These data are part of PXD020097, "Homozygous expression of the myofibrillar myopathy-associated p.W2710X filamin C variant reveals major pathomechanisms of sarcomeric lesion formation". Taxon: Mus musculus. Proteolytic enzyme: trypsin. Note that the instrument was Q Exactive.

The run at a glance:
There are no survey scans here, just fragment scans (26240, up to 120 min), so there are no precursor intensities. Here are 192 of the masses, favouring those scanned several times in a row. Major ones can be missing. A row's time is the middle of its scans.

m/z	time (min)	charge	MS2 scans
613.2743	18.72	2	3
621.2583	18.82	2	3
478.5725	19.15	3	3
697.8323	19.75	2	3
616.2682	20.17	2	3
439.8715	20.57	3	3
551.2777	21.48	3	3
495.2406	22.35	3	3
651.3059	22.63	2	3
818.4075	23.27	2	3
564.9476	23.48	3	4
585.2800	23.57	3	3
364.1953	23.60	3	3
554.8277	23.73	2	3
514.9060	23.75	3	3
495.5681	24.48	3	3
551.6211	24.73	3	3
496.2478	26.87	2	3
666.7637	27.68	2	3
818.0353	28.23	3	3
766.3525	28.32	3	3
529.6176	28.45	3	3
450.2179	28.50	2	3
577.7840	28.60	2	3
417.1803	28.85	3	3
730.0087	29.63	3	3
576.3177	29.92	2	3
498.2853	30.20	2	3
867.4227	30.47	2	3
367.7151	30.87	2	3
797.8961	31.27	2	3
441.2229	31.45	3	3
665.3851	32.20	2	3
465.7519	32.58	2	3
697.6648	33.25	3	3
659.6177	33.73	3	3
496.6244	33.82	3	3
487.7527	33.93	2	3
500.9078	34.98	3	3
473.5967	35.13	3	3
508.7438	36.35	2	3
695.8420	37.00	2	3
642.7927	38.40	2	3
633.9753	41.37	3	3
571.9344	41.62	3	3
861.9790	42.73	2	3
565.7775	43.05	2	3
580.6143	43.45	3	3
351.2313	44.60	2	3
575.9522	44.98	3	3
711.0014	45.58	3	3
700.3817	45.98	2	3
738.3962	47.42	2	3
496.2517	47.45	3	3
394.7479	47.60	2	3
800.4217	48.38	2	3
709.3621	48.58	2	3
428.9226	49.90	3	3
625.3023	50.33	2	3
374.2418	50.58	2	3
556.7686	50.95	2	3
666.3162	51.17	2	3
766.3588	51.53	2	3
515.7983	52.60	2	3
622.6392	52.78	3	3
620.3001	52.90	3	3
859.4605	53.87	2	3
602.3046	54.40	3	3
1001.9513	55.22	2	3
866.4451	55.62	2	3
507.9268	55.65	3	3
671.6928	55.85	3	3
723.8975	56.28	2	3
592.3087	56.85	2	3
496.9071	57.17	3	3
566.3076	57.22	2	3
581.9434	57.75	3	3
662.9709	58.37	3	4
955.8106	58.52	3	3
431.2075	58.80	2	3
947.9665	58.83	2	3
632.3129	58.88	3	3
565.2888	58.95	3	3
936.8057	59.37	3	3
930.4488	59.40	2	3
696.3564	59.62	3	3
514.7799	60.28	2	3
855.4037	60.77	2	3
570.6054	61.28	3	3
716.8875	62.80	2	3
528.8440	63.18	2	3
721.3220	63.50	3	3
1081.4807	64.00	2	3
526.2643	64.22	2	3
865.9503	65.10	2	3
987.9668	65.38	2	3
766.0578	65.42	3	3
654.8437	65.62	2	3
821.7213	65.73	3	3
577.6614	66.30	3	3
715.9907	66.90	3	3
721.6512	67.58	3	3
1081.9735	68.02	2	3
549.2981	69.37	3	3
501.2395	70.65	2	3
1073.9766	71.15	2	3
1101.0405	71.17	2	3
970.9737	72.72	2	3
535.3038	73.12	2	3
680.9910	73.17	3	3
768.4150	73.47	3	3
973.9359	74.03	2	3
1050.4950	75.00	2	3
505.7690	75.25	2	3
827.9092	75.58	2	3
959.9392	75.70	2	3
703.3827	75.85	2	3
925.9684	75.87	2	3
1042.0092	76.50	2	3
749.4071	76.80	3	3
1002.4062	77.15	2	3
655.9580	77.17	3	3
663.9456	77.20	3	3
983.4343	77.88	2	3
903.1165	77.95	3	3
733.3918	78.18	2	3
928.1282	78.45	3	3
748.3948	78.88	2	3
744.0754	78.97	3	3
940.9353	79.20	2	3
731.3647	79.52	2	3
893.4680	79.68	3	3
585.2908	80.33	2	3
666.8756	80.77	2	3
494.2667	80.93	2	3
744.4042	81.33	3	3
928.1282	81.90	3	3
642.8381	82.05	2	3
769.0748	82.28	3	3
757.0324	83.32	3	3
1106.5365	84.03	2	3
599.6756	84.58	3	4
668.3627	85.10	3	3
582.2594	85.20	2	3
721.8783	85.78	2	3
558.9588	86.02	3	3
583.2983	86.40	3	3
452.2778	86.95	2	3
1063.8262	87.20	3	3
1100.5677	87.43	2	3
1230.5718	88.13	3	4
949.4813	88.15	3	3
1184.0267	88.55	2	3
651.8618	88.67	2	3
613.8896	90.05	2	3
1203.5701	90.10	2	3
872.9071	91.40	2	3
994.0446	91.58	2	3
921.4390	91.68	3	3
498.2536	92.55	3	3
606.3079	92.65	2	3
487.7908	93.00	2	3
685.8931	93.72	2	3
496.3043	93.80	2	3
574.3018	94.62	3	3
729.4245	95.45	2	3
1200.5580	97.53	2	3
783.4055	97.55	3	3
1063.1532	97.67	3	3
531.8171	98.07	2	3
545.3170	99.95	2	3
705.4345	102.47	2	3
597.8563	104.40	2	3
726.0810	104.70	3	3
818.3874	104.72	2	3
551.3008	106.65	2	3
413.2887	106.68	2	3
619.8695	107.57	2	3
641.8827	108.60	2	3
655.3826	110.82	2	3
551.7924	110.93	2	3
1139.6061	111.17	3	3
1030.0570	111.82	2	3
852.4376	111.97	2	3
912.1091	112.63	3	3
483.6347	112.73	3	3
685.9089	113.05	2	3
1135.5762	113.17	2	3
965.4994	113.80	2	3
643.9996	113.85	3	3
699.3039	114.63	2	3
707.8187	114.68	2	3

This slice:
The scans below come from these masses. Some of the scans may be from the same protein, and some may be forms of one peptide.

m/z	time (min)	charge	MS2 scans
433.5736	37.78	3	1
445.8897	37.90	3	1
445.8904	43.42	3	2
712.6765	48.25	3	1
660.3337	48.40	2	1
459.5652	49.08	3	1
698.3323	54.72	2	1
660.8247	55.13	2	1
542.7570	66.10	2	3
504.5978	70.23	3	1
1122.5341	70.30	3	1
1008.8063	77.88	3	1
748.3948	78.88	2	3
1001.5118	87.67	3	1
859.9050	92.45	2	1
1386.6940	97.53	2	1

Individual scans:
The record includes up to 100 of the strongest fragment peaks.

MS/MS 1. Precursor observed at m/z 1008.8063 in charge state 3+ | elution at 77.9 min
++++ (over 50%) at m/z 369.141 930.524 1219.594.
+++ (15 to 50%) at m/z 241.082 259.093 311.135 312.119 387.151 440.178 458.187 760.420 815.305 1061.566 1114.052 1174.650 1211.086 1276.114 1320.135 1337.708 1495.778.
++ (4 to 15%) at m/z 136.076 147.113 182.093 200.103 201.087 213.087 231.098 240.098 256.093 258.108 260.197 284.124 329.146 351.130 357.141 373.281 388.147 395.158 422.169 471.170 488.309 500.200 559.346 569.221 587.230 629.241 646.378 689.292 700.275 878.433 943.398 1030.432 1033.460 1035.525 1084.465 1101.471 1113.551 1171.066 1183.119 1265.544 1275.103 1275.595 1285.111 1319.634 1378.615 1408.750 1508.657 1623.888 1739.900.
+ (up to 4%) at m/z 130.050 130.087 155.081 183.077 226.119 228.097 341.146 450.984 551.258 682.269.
Proposed peptide: EEQAEPDGTEEADKSAYLMGLNSADLLK
Probability: 0.99
From: Myosin-7 (Myh7, Q91Z83)
Assigned peaks: 130.087 [y1-NH3]; 136.076 [imm. Y]; 147.113 [y1]; 183.077 [internal AE-H2O]; 200.103 [internal QA]; 201.087 [internal AE]; 213.087 [internal PD]; 231.098 [a2]; 240.098 [internal EQ-H2O]; 241.082 [b2-H2O]; 258.108 [internal EQ]; 259.093 [b2]; 260.197 [y2]; 311.135 [internal EQA-H2O]; 329.146 [internal EQA]; 369.141 [b3-H2O]; 373.281 [y3]; 387.151 [b3]; 388.147 [internal NSAD]; 440.178 [b4-H2O]; 458.187 [b4]; 488.309 [y4]; 500.200 [internal PDGTE]; 559.346 [y5]; 569.221 [b5-H2O]; 587.230 [b5]; 629.241 [internal PDGTEE]; 646.378 [y6]; 760.420 [y7]; 930.524 [y9]; 1061.566 [y10]; 1113.551 [y21++]; 1114.052 [y21++ iso1]; 1171.066 [y22++]; 1174.650 [y11]; 1211.086 [y23-NH3++]; 1219.594 [y23++]; 1275.103 [y24-H2O++]; 1275.595 [y24-NH3++]; 1319.634 [y25++]; 1337.708 [y12]; 1408.750 [y13]; 1495.778 [y14]; 1623.888 [y15]

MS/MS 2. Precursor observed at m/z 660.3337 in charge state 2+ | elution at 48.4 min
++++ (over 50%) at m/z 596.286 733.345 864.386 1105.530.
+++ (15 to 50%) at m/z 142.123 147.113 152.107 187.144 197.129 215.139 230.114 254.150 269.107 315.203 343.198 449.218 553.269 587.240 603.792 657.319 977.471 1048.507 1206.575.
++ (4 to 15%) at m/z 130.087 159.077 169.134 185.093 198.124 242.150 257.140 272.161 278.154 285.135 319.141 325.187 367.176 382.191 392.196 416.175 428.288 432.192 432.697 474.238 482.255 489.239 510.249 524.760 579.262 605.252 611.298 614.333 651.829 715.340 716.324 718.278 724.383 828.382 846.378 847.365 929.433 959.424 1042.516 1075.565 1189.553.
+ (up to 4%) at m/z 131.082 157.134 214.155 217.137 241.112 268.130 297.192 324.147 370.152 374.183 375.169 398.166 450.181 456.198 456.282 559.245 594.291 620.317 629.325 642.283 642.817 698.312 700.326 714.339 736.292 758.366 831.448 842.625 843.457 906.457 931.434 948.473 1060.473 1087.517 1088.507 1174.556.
Proposed peptide: LTGAIMHFGNMK
Probability: 0.99
From: Myosin-7 (Myh7, Q91Z83)
Assigned peaks: 130.087 [y1-NH3]; 131.082 [internal TG-CO]; 147.113 [y1]; 159.077 [internal TG]; 187.144 [a2]; 197.129 [b2-H2O]; 215.139 [b2]; 230.114 [internal TGA]; 241.112 [internal MH-CO]; 242.150 [internal GAI]; 254.150 [b3-H2O]; 257.140 [internal HF-CO]; 269.107 [internal MH]; 272.161 [b3]; 278.154 [y2]; 285.135 [internal HF]; 315.203 [a4]; 319.141 [internal FGN]; 325.187 [b4-H2O]; 343.198 [b4]; 367.176 [y6++]; 375.169 [y3-NH3]; 382.191 [internal IMH]; 392.196 [y3]; 416.175 [internal MHF]; 428.288 [a5]; 432.192 [y4-NH3]; 432.697 [y7++]; 449.218 [y4]; 450.181 [internal FGNM]; 456.198 [internal HFGN]; 456.282 [b5]; 489.239 [y8++]; 524.760 [y9++]; 553.269 [y10++]; 579.262 [y5-NH3]; 596.286 [y5]; 603.792 [y11++]; 716.324 [y6-NH3]; 724.383 [b7]; 733.345 [y6]; 847.365 [y7-NH3]; 864.386 [y7]; 977.471 [y8]; 1042.516 [b10]; 1048.507 [y9]; 1088.507 [y10-NH3]; 1105.530 [y10]; 1189.553 [y11-NH3]; 1206.575 [y11]

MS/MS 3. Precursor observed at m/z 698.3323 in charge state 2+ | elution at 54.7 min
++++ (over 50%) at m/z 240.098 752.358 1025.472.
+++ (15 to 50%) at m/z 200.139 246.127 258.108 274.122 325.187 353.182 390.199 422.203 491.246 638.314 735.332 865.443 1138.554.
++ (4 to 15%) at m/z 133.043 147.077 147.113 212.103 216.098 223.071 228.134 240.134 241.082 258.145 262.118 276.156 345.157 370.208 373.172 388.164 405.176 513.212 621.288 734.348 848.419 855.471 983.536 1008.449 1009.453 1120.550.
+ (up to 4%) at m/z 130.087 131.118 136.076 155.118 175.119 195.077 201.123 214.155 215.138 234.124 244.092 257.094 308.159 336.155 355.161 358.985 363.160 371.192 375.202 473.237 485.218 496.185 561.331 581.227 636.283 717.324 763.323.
Proposed peptide: EQLC[Carbamidomethyl]INFTNEK
Probability: 0.99
From: Myosin-7 (Myh7, Q91Z83) (or a close relative)
Assigned peaks: 130.087 [y1-NH3]; 133.043 [imm. C(cam)]; 147.113 [y1]; 200.139 [internal IN-CO]; 216.098 [internal TN]; 228.134 [internal IN]; 234.124 [internal NF-CO]; 240.098 [b2-H2O]; 241.082 [b2-NH3]; 244.092 [internal NE]; 246.127 [internal LC[Carbamidomethyl]-CO]; 258.108 [b2]; 258.145 [y2-H2O]; 262.118 [internal NF]; 274.122 [internal LC[Carbamidomethyl]]; 276.156 [y2]; 353.182 [b3-H2O]; 371.192 [b3]; 373.172 [y3-NH3]; 375.202 [internal INF]; 388.164 [internal C[Carbamidomethyl]IN]; 390.199 [y3]; 473.237 [y4-H2O]; 491.246 [y4]; 513.212 [b4-H2O]; 621.288 [y5-NH3]; 638.314 [y5]; 734.348 [y6-H2O]; 735.332 [y6-NH3]; 752.358 [y6]; 848.419 [y7-NH3]; 865.443 [y7]; 1008.449 [y8-NH3]; 1025.472 [y8]; 1120.550 [y9-H2O]; 1138.554 [y9]

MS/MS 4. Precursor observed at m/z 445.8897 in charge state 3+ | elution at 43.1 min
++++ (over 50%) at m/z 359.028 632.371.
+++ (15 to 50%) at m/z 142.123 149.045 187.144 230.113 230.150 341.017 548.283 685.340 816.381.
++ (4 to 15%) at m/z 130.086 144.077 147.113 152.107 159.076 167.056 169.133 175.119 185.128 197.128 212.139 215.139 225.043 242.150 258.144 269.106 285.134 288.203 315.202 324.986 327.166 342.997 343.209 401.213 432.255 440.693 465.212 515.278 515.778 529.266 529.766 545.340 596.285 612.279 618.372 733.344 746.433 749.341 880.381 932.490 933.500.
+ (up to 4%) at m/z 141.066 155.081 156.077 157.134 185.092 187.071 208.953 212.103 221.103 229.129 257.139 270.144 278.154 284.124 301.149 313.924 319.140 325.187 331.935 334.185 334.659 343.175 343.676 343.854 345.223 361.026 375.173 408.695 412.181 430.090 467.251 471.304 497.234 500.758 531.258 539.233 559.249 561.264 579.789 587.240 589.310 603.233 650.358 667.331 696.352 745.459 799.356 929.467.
Proposed peptide: LTGAIMHYGNMK
Probability: 0.60
Runners-up: LTGAIMHFGNM[Oxidation]K (0.25)
From: Myosin-6 (Myh6, Q02566), if the peptide is right
Assigned peaks (top candidate): 130.086 [y1-NH3]; 147.113 [y1]; 187.144 [a2]; 197.128 [b2-H2O]; 215.139 [b2]; 278.154 [y2]; 325.187 [b4-H2O]; 375.173 [y6++]; 440.693 [y7++]; 497.234 [y8++]; 561.264 [y10++]; 612.279 [y5]; 749.341 [y6]; 880.381 [y7]

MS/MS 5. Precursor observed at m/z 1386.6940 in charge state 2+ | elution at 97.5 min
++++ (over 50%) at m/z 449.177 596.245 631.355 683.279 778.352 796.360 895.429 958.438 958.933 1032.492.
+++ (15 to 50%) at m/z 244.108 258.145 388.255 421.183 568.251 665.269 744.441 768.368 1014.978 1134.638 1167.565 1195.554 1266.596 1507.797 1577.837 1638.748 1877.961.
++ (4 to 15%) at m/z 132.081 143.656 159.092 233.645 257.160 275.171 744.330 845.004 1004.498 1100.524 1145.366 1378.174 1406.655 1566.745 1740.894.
Proposed peptide: [Gln->pyro-Glu]-QEAHFSLVHYAGTVDYNILGWLQK
Probability: 0.99
From: Myosin-7 (Myh7, Q91Z83)
Assigned peaks: 159.092 [imm. W]; 244.108 [internal GW]; 257.160 [y2-H2O]; 258.145 [y2-NH3]; 275.171 [y2]; 388.255 [y3]; 421.183 [a4]; 449.177 [b4]; 568.251 [a5]; 596.245 [b5]; 631.355 [y5]; 665.269 [b6-H2O]; 683.279 [b6]; 744.441 [y6]; 768.368 [a7]; 778.352 [b7-H2O]; 796.360 [b7]; 895.429 [b8]; 958.438 [b17++]; 958.933 [b17++ iso1]; 1004.498 [a9]; 1014.978 [b18++]; 1032.492 [b9]; 1134.638 [y9]; 1167.565 [a10]; 1195.554 [b10]; 1266.596 [b11]; 1378.174 [precursor-NH3++]; 1406.655 [b13-H2O]; 1577.837 [y14]; 1638.748 [b15]; 1740.894 [y15]; 1877.961 [y16]

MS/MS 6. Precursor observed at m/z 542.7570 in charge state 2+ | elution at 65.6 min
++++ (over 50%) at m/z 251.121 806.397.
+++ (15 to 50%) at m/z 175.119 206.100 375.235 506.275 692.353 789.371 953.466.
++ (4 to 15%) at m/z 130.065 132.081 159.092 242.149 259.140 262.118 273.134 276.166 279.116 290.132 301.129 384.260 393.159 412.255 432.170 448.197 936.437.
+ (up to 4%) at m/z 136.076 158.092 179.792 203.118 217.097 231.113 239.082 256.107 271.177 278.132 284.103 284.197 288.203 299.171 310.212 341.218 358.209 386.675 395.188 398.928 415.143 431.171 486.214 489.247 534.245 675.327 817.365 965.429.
Proposed peptide: MFNWMVTR
Probability: 0.99
From: Myosin-7 (Myh7, Q91Z83) (or a close relative)
Assigned peaks: 158.092 [y1-NH3]; 159.092 [imm. W]; 175.119 [y1]; 251.121 [a2]; 259.140 [y2-NH3]; 262.118 [internal FN]; 273.134 [internal NW-CO]; 276.166 [y2]; 279.116 [b2]; 301.129 [internal NW]; 358.209 [y3-NH3]; 375.235 [y3]; 393.159 [b3]; 395.188 [y6-NH3++]; 432.170 [internal NWM]; 448.197 [internal FNW]; 489.247 [y4-NH3]; 506.275 [y4]; 534.245 [precursor-NH3++]; 675.327 [y5-NH3]; 692.353 [y5]; 789.371 [y6-NH3]; 806.397 [y6]; 936.437 [y7-NH3]; 953.466 [y7]

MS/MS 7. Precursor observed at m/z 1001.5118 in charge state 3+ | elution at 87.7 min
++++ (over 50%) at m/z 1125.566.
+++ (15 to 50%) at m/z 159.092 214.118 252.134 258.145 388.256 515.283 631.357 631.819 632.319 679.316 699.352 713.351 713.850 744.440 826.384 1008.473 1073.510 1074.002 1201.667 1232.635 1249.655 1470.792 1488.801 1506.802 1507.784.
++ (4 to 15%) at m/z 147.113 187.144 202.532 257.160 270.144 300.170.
Relative to scan 5, this peptide measures about 230.14 Da heavier. Shared peaks include scan 5's y3, y5 and y6. Shifted by that mass, divided by the ion's charge: that scan's b4 to 679.316 (b6 here), b5 to 826.384 (b7 here), b8 to 1125.566 (b10 here), b17++ to 1073.510 (b19++ here).
Proposed peptide: [Formyl]-GKQEAHFSLVHYAGTVDYNILGWLQK
Probability: 0.55
Runners-up: GK[Formyl]QEAHFSLVHYAGTVDYNILGWLQK (0.35)
From: Myosin-7 (Myh7, Q91Z83)
Assigned peaks (top candidate): 147.113 [y1]; 159.092 [imm. W]; 214.118 [b2]; 257.160 [y2-H2O]; 258.145 [y2-NH3]; 300.170 [internal WL]; 388.256 [y3]; 631.357 [y5]; 631.819 [b11++]; 679.316 [b6]; 713.351 [b12++]; 744.440 [y6]; 826.384 [b7]; 1073.510 [b19++]; 1125.566 [b10]; 1232.635 [y10-NH3]; 1249.655 [y10]; 1488.801 [y13-H2O]; 1506.802 [y13]

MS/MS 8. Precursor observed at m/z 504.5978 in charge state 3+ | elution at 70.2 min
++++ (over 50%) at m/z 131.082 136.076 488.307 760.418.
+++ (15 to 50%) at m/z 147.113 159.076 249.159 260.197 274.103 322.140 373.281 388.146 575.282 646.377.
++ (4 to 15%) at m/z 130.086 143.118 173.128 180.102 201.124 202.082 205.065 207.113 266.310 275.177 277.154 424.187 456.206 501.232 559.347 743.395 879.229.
Against scan 1, this peptide measures about 1512.63 Da lighter. Recurring here: scan 1's y1, y2, y3, y4, y5, y6 and y7.
Proposed peptide: SAYLM[Oxidation]GLNSADLLK
Probability: 0.99
From: Myosin-7 (Myh7, Q91Z83) (or a close relative)
Assigned peaks: 130.086 [y1-NH3]; 131.082 [a2]; 136.076 [imm. Y]; 147.113 [y1]; 159.076 [b2]; 202.082 [internal NS]; 205.065 [internal M[Oxidation]G]; 249.159 [internal YL-CO]; 260.197 [y2]; 274.103 [internal SAD]; 277.154 [internal YL]; 322.140 [b3]; 373.281 [y3]; 388.146 [internal NSAD]; 424.187 [internal YLM[Oxidation]]; 488.307 [y4]; 559.347 [y5]; 575.282 [b6-CH4SO]; 646.377 [y6]; 743.395 [y7-NH3]; 760.418 [y7]

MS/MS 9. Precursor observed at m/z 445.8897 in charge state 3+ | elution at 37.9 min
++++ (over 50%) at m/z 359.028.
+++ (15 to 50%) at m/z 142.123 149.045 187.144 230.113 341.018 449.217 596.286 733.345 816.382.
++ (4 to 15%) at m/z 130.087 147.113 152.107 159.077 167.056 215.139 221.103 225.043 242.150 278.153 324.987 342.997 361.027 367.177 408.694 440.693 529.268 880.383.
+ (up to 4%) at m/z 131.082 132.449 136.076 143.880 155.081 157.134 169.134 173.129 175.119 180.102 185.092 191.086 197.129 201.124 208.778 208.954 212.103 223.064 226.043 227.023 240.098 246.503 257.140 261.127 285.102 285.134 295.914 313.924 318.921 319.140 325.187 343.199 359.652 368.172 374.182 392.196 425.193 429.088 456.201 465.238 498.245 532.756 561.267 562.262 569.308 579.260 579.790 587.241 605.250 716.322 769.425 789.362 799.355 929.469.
Relative to scan 2, this peptide measures about 15.99 Da heavier. The peaks in common include that scan's b4, y1, y2, y3, y4, y5, y6 and y6++. Moved by the same mass, divided by the ion's charge: scan 2's y7 to 880.383, y7++ to 440.693, y9++ to 532.756, y10++ to 561.267.
Proposed peptide: LTGAIM[Oxidation]HFGNMK
Probability: 0.99
From: Myosin-7 (Myh7, Q91Z83)
Assigned peaks: 130.087 [y1-NH3]; 147.113 [y1]; 187.144 [a2]; 197.129 [b2-H2O]; 212.103 [internal TGA-H2O]; 215.139 [b2]; 230.113 [internal TGA]; 242.150 [internal GAI]; 261.127 [y2-NH3]; 278.153 [y2]; 319.140 [internal FGN]; 325.187 [b4-H2O]; 343.199 [b4]; 367.177 [y6++]; 392.196 [y3]; 408.694 [y7-CH4SO++]; 440.693 [y7++]; 449.217 [y4]; 456.201 [internal HFGN]; 529.268 [y10-CH4SO++]; 532.756 [y9++]; 561.267 [y10++]; 579.260 [y5-NH3]; 596.286 [y5]; 716.322 [y6-NH3]; 733.345 [y6]; 816.382 [y7-CH4SO]; 880.383 [y7]; 929.469 [y8-CH4SO]

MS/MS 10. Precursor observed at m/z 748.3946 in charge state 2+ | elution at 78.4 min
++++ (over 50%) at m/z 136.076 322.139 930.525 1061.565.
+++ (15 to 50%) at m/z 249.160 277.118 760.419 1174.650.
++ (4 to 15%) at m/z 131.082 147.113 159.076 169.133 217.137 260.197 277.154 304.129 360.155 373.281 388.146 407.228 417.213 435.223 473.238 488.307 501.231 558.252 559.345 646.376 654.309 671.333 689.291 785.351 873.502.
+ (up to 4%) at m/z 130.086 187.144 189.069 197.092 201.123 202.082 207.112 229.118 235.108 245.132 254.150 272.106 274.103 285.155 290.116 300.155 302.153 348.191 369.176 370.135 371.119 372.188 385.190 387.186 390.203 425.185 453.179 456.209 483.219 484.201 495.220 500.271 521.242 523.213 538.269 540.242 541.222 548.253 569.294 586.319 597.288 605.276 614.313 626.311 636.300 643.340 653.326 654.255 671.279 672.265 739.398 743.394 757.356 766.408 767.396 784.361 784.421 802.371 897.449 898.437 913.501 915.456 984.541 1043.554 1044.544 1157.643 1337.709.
Compared with scan 8, the neutral mass is about 16.00 Da lighter. Recurring here: scan 8's b3, y1, y2, y3, y4, y5, y6 and y7.
Proposed peptide: SAYLMGLNSADLLK
Probability: 0.99
From: Myosin-7 (Myh7, Q91Z83) (or a close relative)
Assigned peaks: 130.086 [y1-NH3]; 131.082 [a2]; 136.076 [imm. Y]; 147.113 [y1]; 159.076 [b2]; 189.069 [internal MG]; 201.123 [internal DL-CO]; 202.082 [internal NS]; 207.112 [internal AY-CO]; 217.137 [internal LM-CO]; 229.118 [internal DL]; 235.108 [internal AY]; 245.132 [internal LM]; 249.160 [internal YL-CO]; 260.197 [y2]; 274.103 [internal SAD]; 277.154 [internal YL]; 285.155 [internal GLN]; 300.155 [internal ADL]; 302.153 [internal LMG]; 304.129 [b3-H2O]; 322.139 [b3]; 348.191 [internal AYL]; 372.188 [internal GLNS]; 373.281 [y3]; 387.186 [internal SADL]; 388.146 [internal NSAD]; 407.228 [a4]; 417.213 [b4-H2O]; 435.223 [b4]; 488.307 [y4]; 548.253 [b5-H2O]; 559.345 [y5]; 605.276 [b6-H2O]; 646.376 [y6]; 743.394 [y7-NH3]; 760.419 [y7]; 873.502 [y8]; 913.501 [y9-NH3]; 930.525 [y9]; 1043.554 [y10-H2O]; 1044.544 [y10-NH3]; 1061.565 [y10]; 1174.650 [y11]; 1337.709 [y12]

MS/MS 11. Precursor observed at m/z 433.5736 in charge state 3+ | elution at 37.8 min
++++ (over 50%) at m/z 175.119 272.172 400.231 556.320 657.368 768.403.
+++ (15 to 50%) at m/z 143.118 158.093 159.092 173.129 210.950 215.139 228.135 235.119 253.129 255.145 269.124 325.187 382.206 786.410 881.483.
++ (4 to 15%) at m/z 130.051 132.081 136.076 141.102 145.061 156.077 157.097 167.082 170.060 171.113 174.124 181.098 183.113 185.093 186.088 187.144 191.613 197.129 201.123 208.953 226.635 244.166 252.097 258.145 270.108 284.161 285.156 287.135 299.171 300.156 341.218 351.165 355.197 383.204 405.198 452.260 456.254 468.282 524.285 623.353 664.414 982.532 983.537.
Proposed peptide: INATLETK[Formyl]QPR
Probability: 0.90
From: Myosin-7 (Myh7, Q91Z83) (or a close relative)
Assigned peaks: 158.093 [y1-NH3]; 175.119 [y1]; 186.088 [internal NA]; 187.144 [internal TL-CO]; 197.129 [internal TL-H2O]; 215.139 [internal TL]; 228.135 [b2]; 255.145 [y2-NH3]; 258.145 [internal TK[Formyl]]; 269.124 [internal NAT-H2O]; 272.172 [y2]; 285.156 [internal K[Formyl]Q]; 287.135 [internal NAT]; 299.171 [b3]; 382.206 [b4-H2O]; 383.204 [y3-NH3]; 400.231 [y3]; 556.320 [y4]; 657.368 [y5]; 768.403 [y6-H2O]; 786.410 [y6]; 982.532 [y8-H2O]; 983.537 [y8-H2O iso1]

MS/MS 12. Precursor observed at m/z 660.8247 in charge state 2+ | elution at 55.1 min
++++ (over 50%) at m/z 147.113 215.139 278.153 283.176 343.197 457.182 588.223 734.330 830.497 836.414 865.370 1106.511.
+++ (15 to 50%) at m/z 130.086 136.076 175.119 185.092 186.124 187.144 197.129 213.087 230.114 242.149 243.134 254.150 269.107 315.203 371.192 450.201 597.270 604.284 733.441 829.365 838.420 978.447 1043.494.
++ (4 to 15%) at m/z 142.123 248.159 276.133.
Compared with scan 2, this peptide measures about 0.98 Da heavier. Recurring here: that scan's b2, b4, y1 and y2. Moved by the same mass: that scan's b10 to 1043.494, y4 to 450.201, y5 to 597.270, y6 to 734.330, y7 to 865.370.
Proposed peptide: LTGAIMHFGN[Deamidated]MK
Probability: 0.98
From: Myosin-7 (Myh7, Q91Z83)
Assigned peaks: 130.086 [y1-NH3]; 147.113 [y1]; 187.144 [a2]; 197.129 [b2-H2O]; 215.139 [b2]; 230.114 [internal TGA]; 242.149 [internal GAI]; 254.150 [b3-H2O]; 269.107 [internal MH]; 278.153 [y2]; 315.203 [a4]; 343.197 [b4]; 450.201 [y4]; 457.182 [internal HFGN[Deamidated]]; 597.270 [y5]; 604.284 [y11++]; 734.330 [y6]; 865.370 [y7]; 978.447 [y8]; 1043.494 [b10]; 1106.511 [y10]

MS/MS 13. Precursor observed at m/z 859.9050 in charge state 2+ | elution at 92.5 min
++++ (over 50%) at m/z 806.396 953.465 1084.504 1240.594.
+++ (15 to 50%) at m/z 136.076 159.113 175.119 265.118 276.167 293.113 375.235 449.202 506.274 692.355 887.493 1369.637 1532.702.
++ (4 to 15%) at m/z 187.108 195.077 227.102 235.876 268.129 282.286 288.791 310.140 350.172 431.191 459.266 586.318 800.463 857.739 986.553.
Compared with scan 6, the neutral mass is about 634.30 Da heavier. Recurring here: that scan's y1, y2, y3, y4, y5, y6 and y7.
Proposed peptide: SVYEK[Formyl]MFNWMVTR
Probability: 0.90
From: Myosin-7 (Myh7, Q91Z83) (or a close relative)
Assigned peaks: 136.076 [imm. Y]; 159.113 [a2]; 175.119 [y1]; 187.108 [b2]; 265.118 [internal YE-CO]; 276.167 [y2]; 293.113 [internal YE]; 350.172 [b3]; 375.235 [y3]; 431.191 [internal YEK[Formyl]-H2O]; 449.202 [internal YEK[Formyl]]; 506.274 [y4]; 692.355 [y5]; 806.396 [y6]; 953.465 [y7]; 1084.504 [y8]; 1240.594 [y9]; 1369.637 [y10]; 1532.702 [y11]

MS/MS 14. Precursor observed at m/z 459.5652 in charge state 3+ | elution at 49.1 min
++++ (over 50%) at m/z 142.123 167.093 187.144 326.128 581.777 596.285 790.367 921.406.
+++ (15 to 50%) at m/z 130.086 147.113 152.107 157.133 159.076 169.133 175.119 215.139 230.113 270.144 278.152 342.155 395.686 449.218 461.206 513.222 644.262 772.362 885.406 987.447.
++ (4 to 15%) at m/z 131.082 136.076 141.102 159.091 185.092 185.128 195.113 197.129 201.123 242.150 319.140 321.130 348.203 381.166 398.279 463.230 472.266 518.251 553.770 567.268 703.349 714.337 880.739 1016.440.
Compared with scan 2, this peptide measures about 57.02 Da heavier. Shared peaks include scan 2's b2, y1, y2, y4 and y5. Shifted by that mass, divided by the ion's charge: scan 2's y6 to 790.367, y6++ to 395.686, y7 to 921.406, y7++ to 461.206, y10++ to 581.777.
Proposed peptide: LTGAIMH[Carbamidomethyl]FGNMK
Probability: 0.90
From: Myosin-7 (Myh7, Q91Z83)
Assigned peaks: 130.086 [y1-NH3]; 131.082 [internal TG-CO]; 147.113 [y1]; 157.133 [internal AI-CO]; 159.076 [internal TG]; 185.128 [internal AI]; 187.144 [a2]; 197.129 [b2-H2O]; 215.139 [b2]; 230.113 [internal TGA]; 242.150 [internal GAI]; 278.152 [y2]; 319.140 [internal FGN]; 326.128 [internal MH[Carbamidomethyl]]; 342.155 [internal H[Carbamidomethyl]F]; 395.686 [y6++]; 449.218 [y4]; 461.206 [y7++]; 513.222 [internal H[Carbamidomethyl]FGN]; 581.777 [y10++]; 596.285 [y5]; 790.367 [y6]; 921.406 [y7]

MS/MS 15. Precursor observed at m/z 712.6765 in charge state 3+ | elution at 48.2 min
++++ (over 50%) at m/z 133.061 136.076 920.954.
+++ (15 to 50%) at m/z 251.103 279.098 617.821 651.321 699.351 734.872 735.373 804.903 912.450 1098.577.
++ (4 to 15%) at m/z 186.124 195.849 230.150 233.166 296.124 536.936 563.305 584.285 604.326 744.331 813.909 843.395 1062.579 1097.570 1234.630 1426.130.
Proposed peptide: GKQEAHFSLVHYAGTVDYN
Probability: 0.99
From: Myosin-7 (Myh7, Q91Z83) (or a close relative)
Assigned peaks: 133.061 [y1]; 136.076 [imm. Y]; 186.124 [b2]; 279.098 [y2-NH3]; 296.124 [y2]; 617.821 [b11++]; 651.321 [b6]; 699.351 [b12++]; 734.872 [b13++]; 735.373 [b13++ iso1]; 804.903 [b15-H2O++]; 813.909 [b15++]; 920.954 [b17++]; 1097.570 [b10]; 1234.630 [b11]

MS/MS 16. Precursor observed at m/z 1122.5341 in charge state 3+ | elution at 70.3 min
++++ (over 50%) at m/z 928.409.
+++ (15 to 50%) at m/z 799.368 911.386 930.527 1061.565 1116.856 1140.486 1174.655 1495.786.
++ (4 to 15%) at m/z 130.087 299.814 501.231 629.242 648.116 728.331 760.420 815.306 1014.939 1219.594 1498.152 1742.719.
Proposed peptide: [Carbamidomethyl]-QREEQAEPDGTEEADKSAYLMGLNSADLLK
Probability: 0.40
From: Myosin-7 (Myh7, Q91Z83), if the peptide is right
Assigned peaks: 130.087 [y1-NH3]; 629.242 [internal PDGTEE]; 728.331 [b5]; 760.420 [y7]; 799.368 [b6]; 911.386 [b7-NH3]; 928.409 [b7]; 930.527 [y9]; 1014.939 [b18++]; 1061.565 [y10]; 1116.856 [precursor-NH3+++]; 1140.486 [b9]; 1174.655 [y11]; 1219.594 [y23++]; 1495.786 [y14]; 1742.719 [b15]

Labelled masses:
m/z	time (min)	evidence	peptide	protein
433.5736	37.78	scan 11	INATLETK[Formyl]QPR	Myh7 (or a close relative)
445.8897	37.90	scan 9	LTGAIM[Oxidation]HFGNMK	Myh7
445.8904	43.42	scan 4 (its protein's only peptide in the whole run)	LTGAIMHYGNMK (uncertain)	Myh6, if the peptide is right (rests on one peptide)
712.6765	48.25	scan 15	GKQEAHFSLVHYAGTVDYN	Myh7 (or a close relative)
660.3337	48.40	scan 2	LTGAIMHFGNMK	Myh7
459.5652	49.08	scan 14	LTGAIMH[Carbamidomethyl]FGNMK	Myh7
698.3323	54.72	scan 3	EQLC[Carbamidomethyl]INFTNEK	Myh7 (or a close relative)
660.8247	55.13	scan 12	LTGAIMHFGN[Deamidated]MK	Myh7
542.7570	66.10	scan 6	MFNWMVTR	Myh7 (or a close relative)
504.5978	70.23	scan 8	SAYLM[Oxidation]GLNSADLLK	Myh7 (or a close relative)
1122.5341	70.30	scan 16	[Carbamidomethyl]-QREEQAEPDGTEEADKSAYLMGLNSADLLK (only a guess)	Myh7, if the peptide is right
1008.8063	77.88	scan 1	EEQAEPDGTEEADKSAYLMGLNSADLLK	Myh7
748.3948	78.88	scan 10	SAYLMGLNSADLLK	Myh7 (or a close relative)
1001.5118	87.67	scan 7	[Formyl]-GKQEAHFSLVHYAGTVDYNILGWLQK (site uncertain)	Myh7
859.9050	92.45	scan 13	SVYEK[Formyl]MFNWMVTR	Myh7 (or a close relative)
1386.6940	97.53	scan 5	[Gln->pyro-Glu]-QEAHFSLVHYAGTVDYNILGWLQK	Myh7

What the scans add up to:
- Scans 1, 2, 3, 5, 6, 7, 8, 9, 10, 11, 12, 13, 14 and 15: 10 peptides of Myosin-7 (Myh7, Q91Z83). These scans cover residues 352-363, 370-397, 430-453, 474-484 and 571-596 of its 1935 residues. 6 of the peptides could also come from a close relative. Scan 16 may belong here too.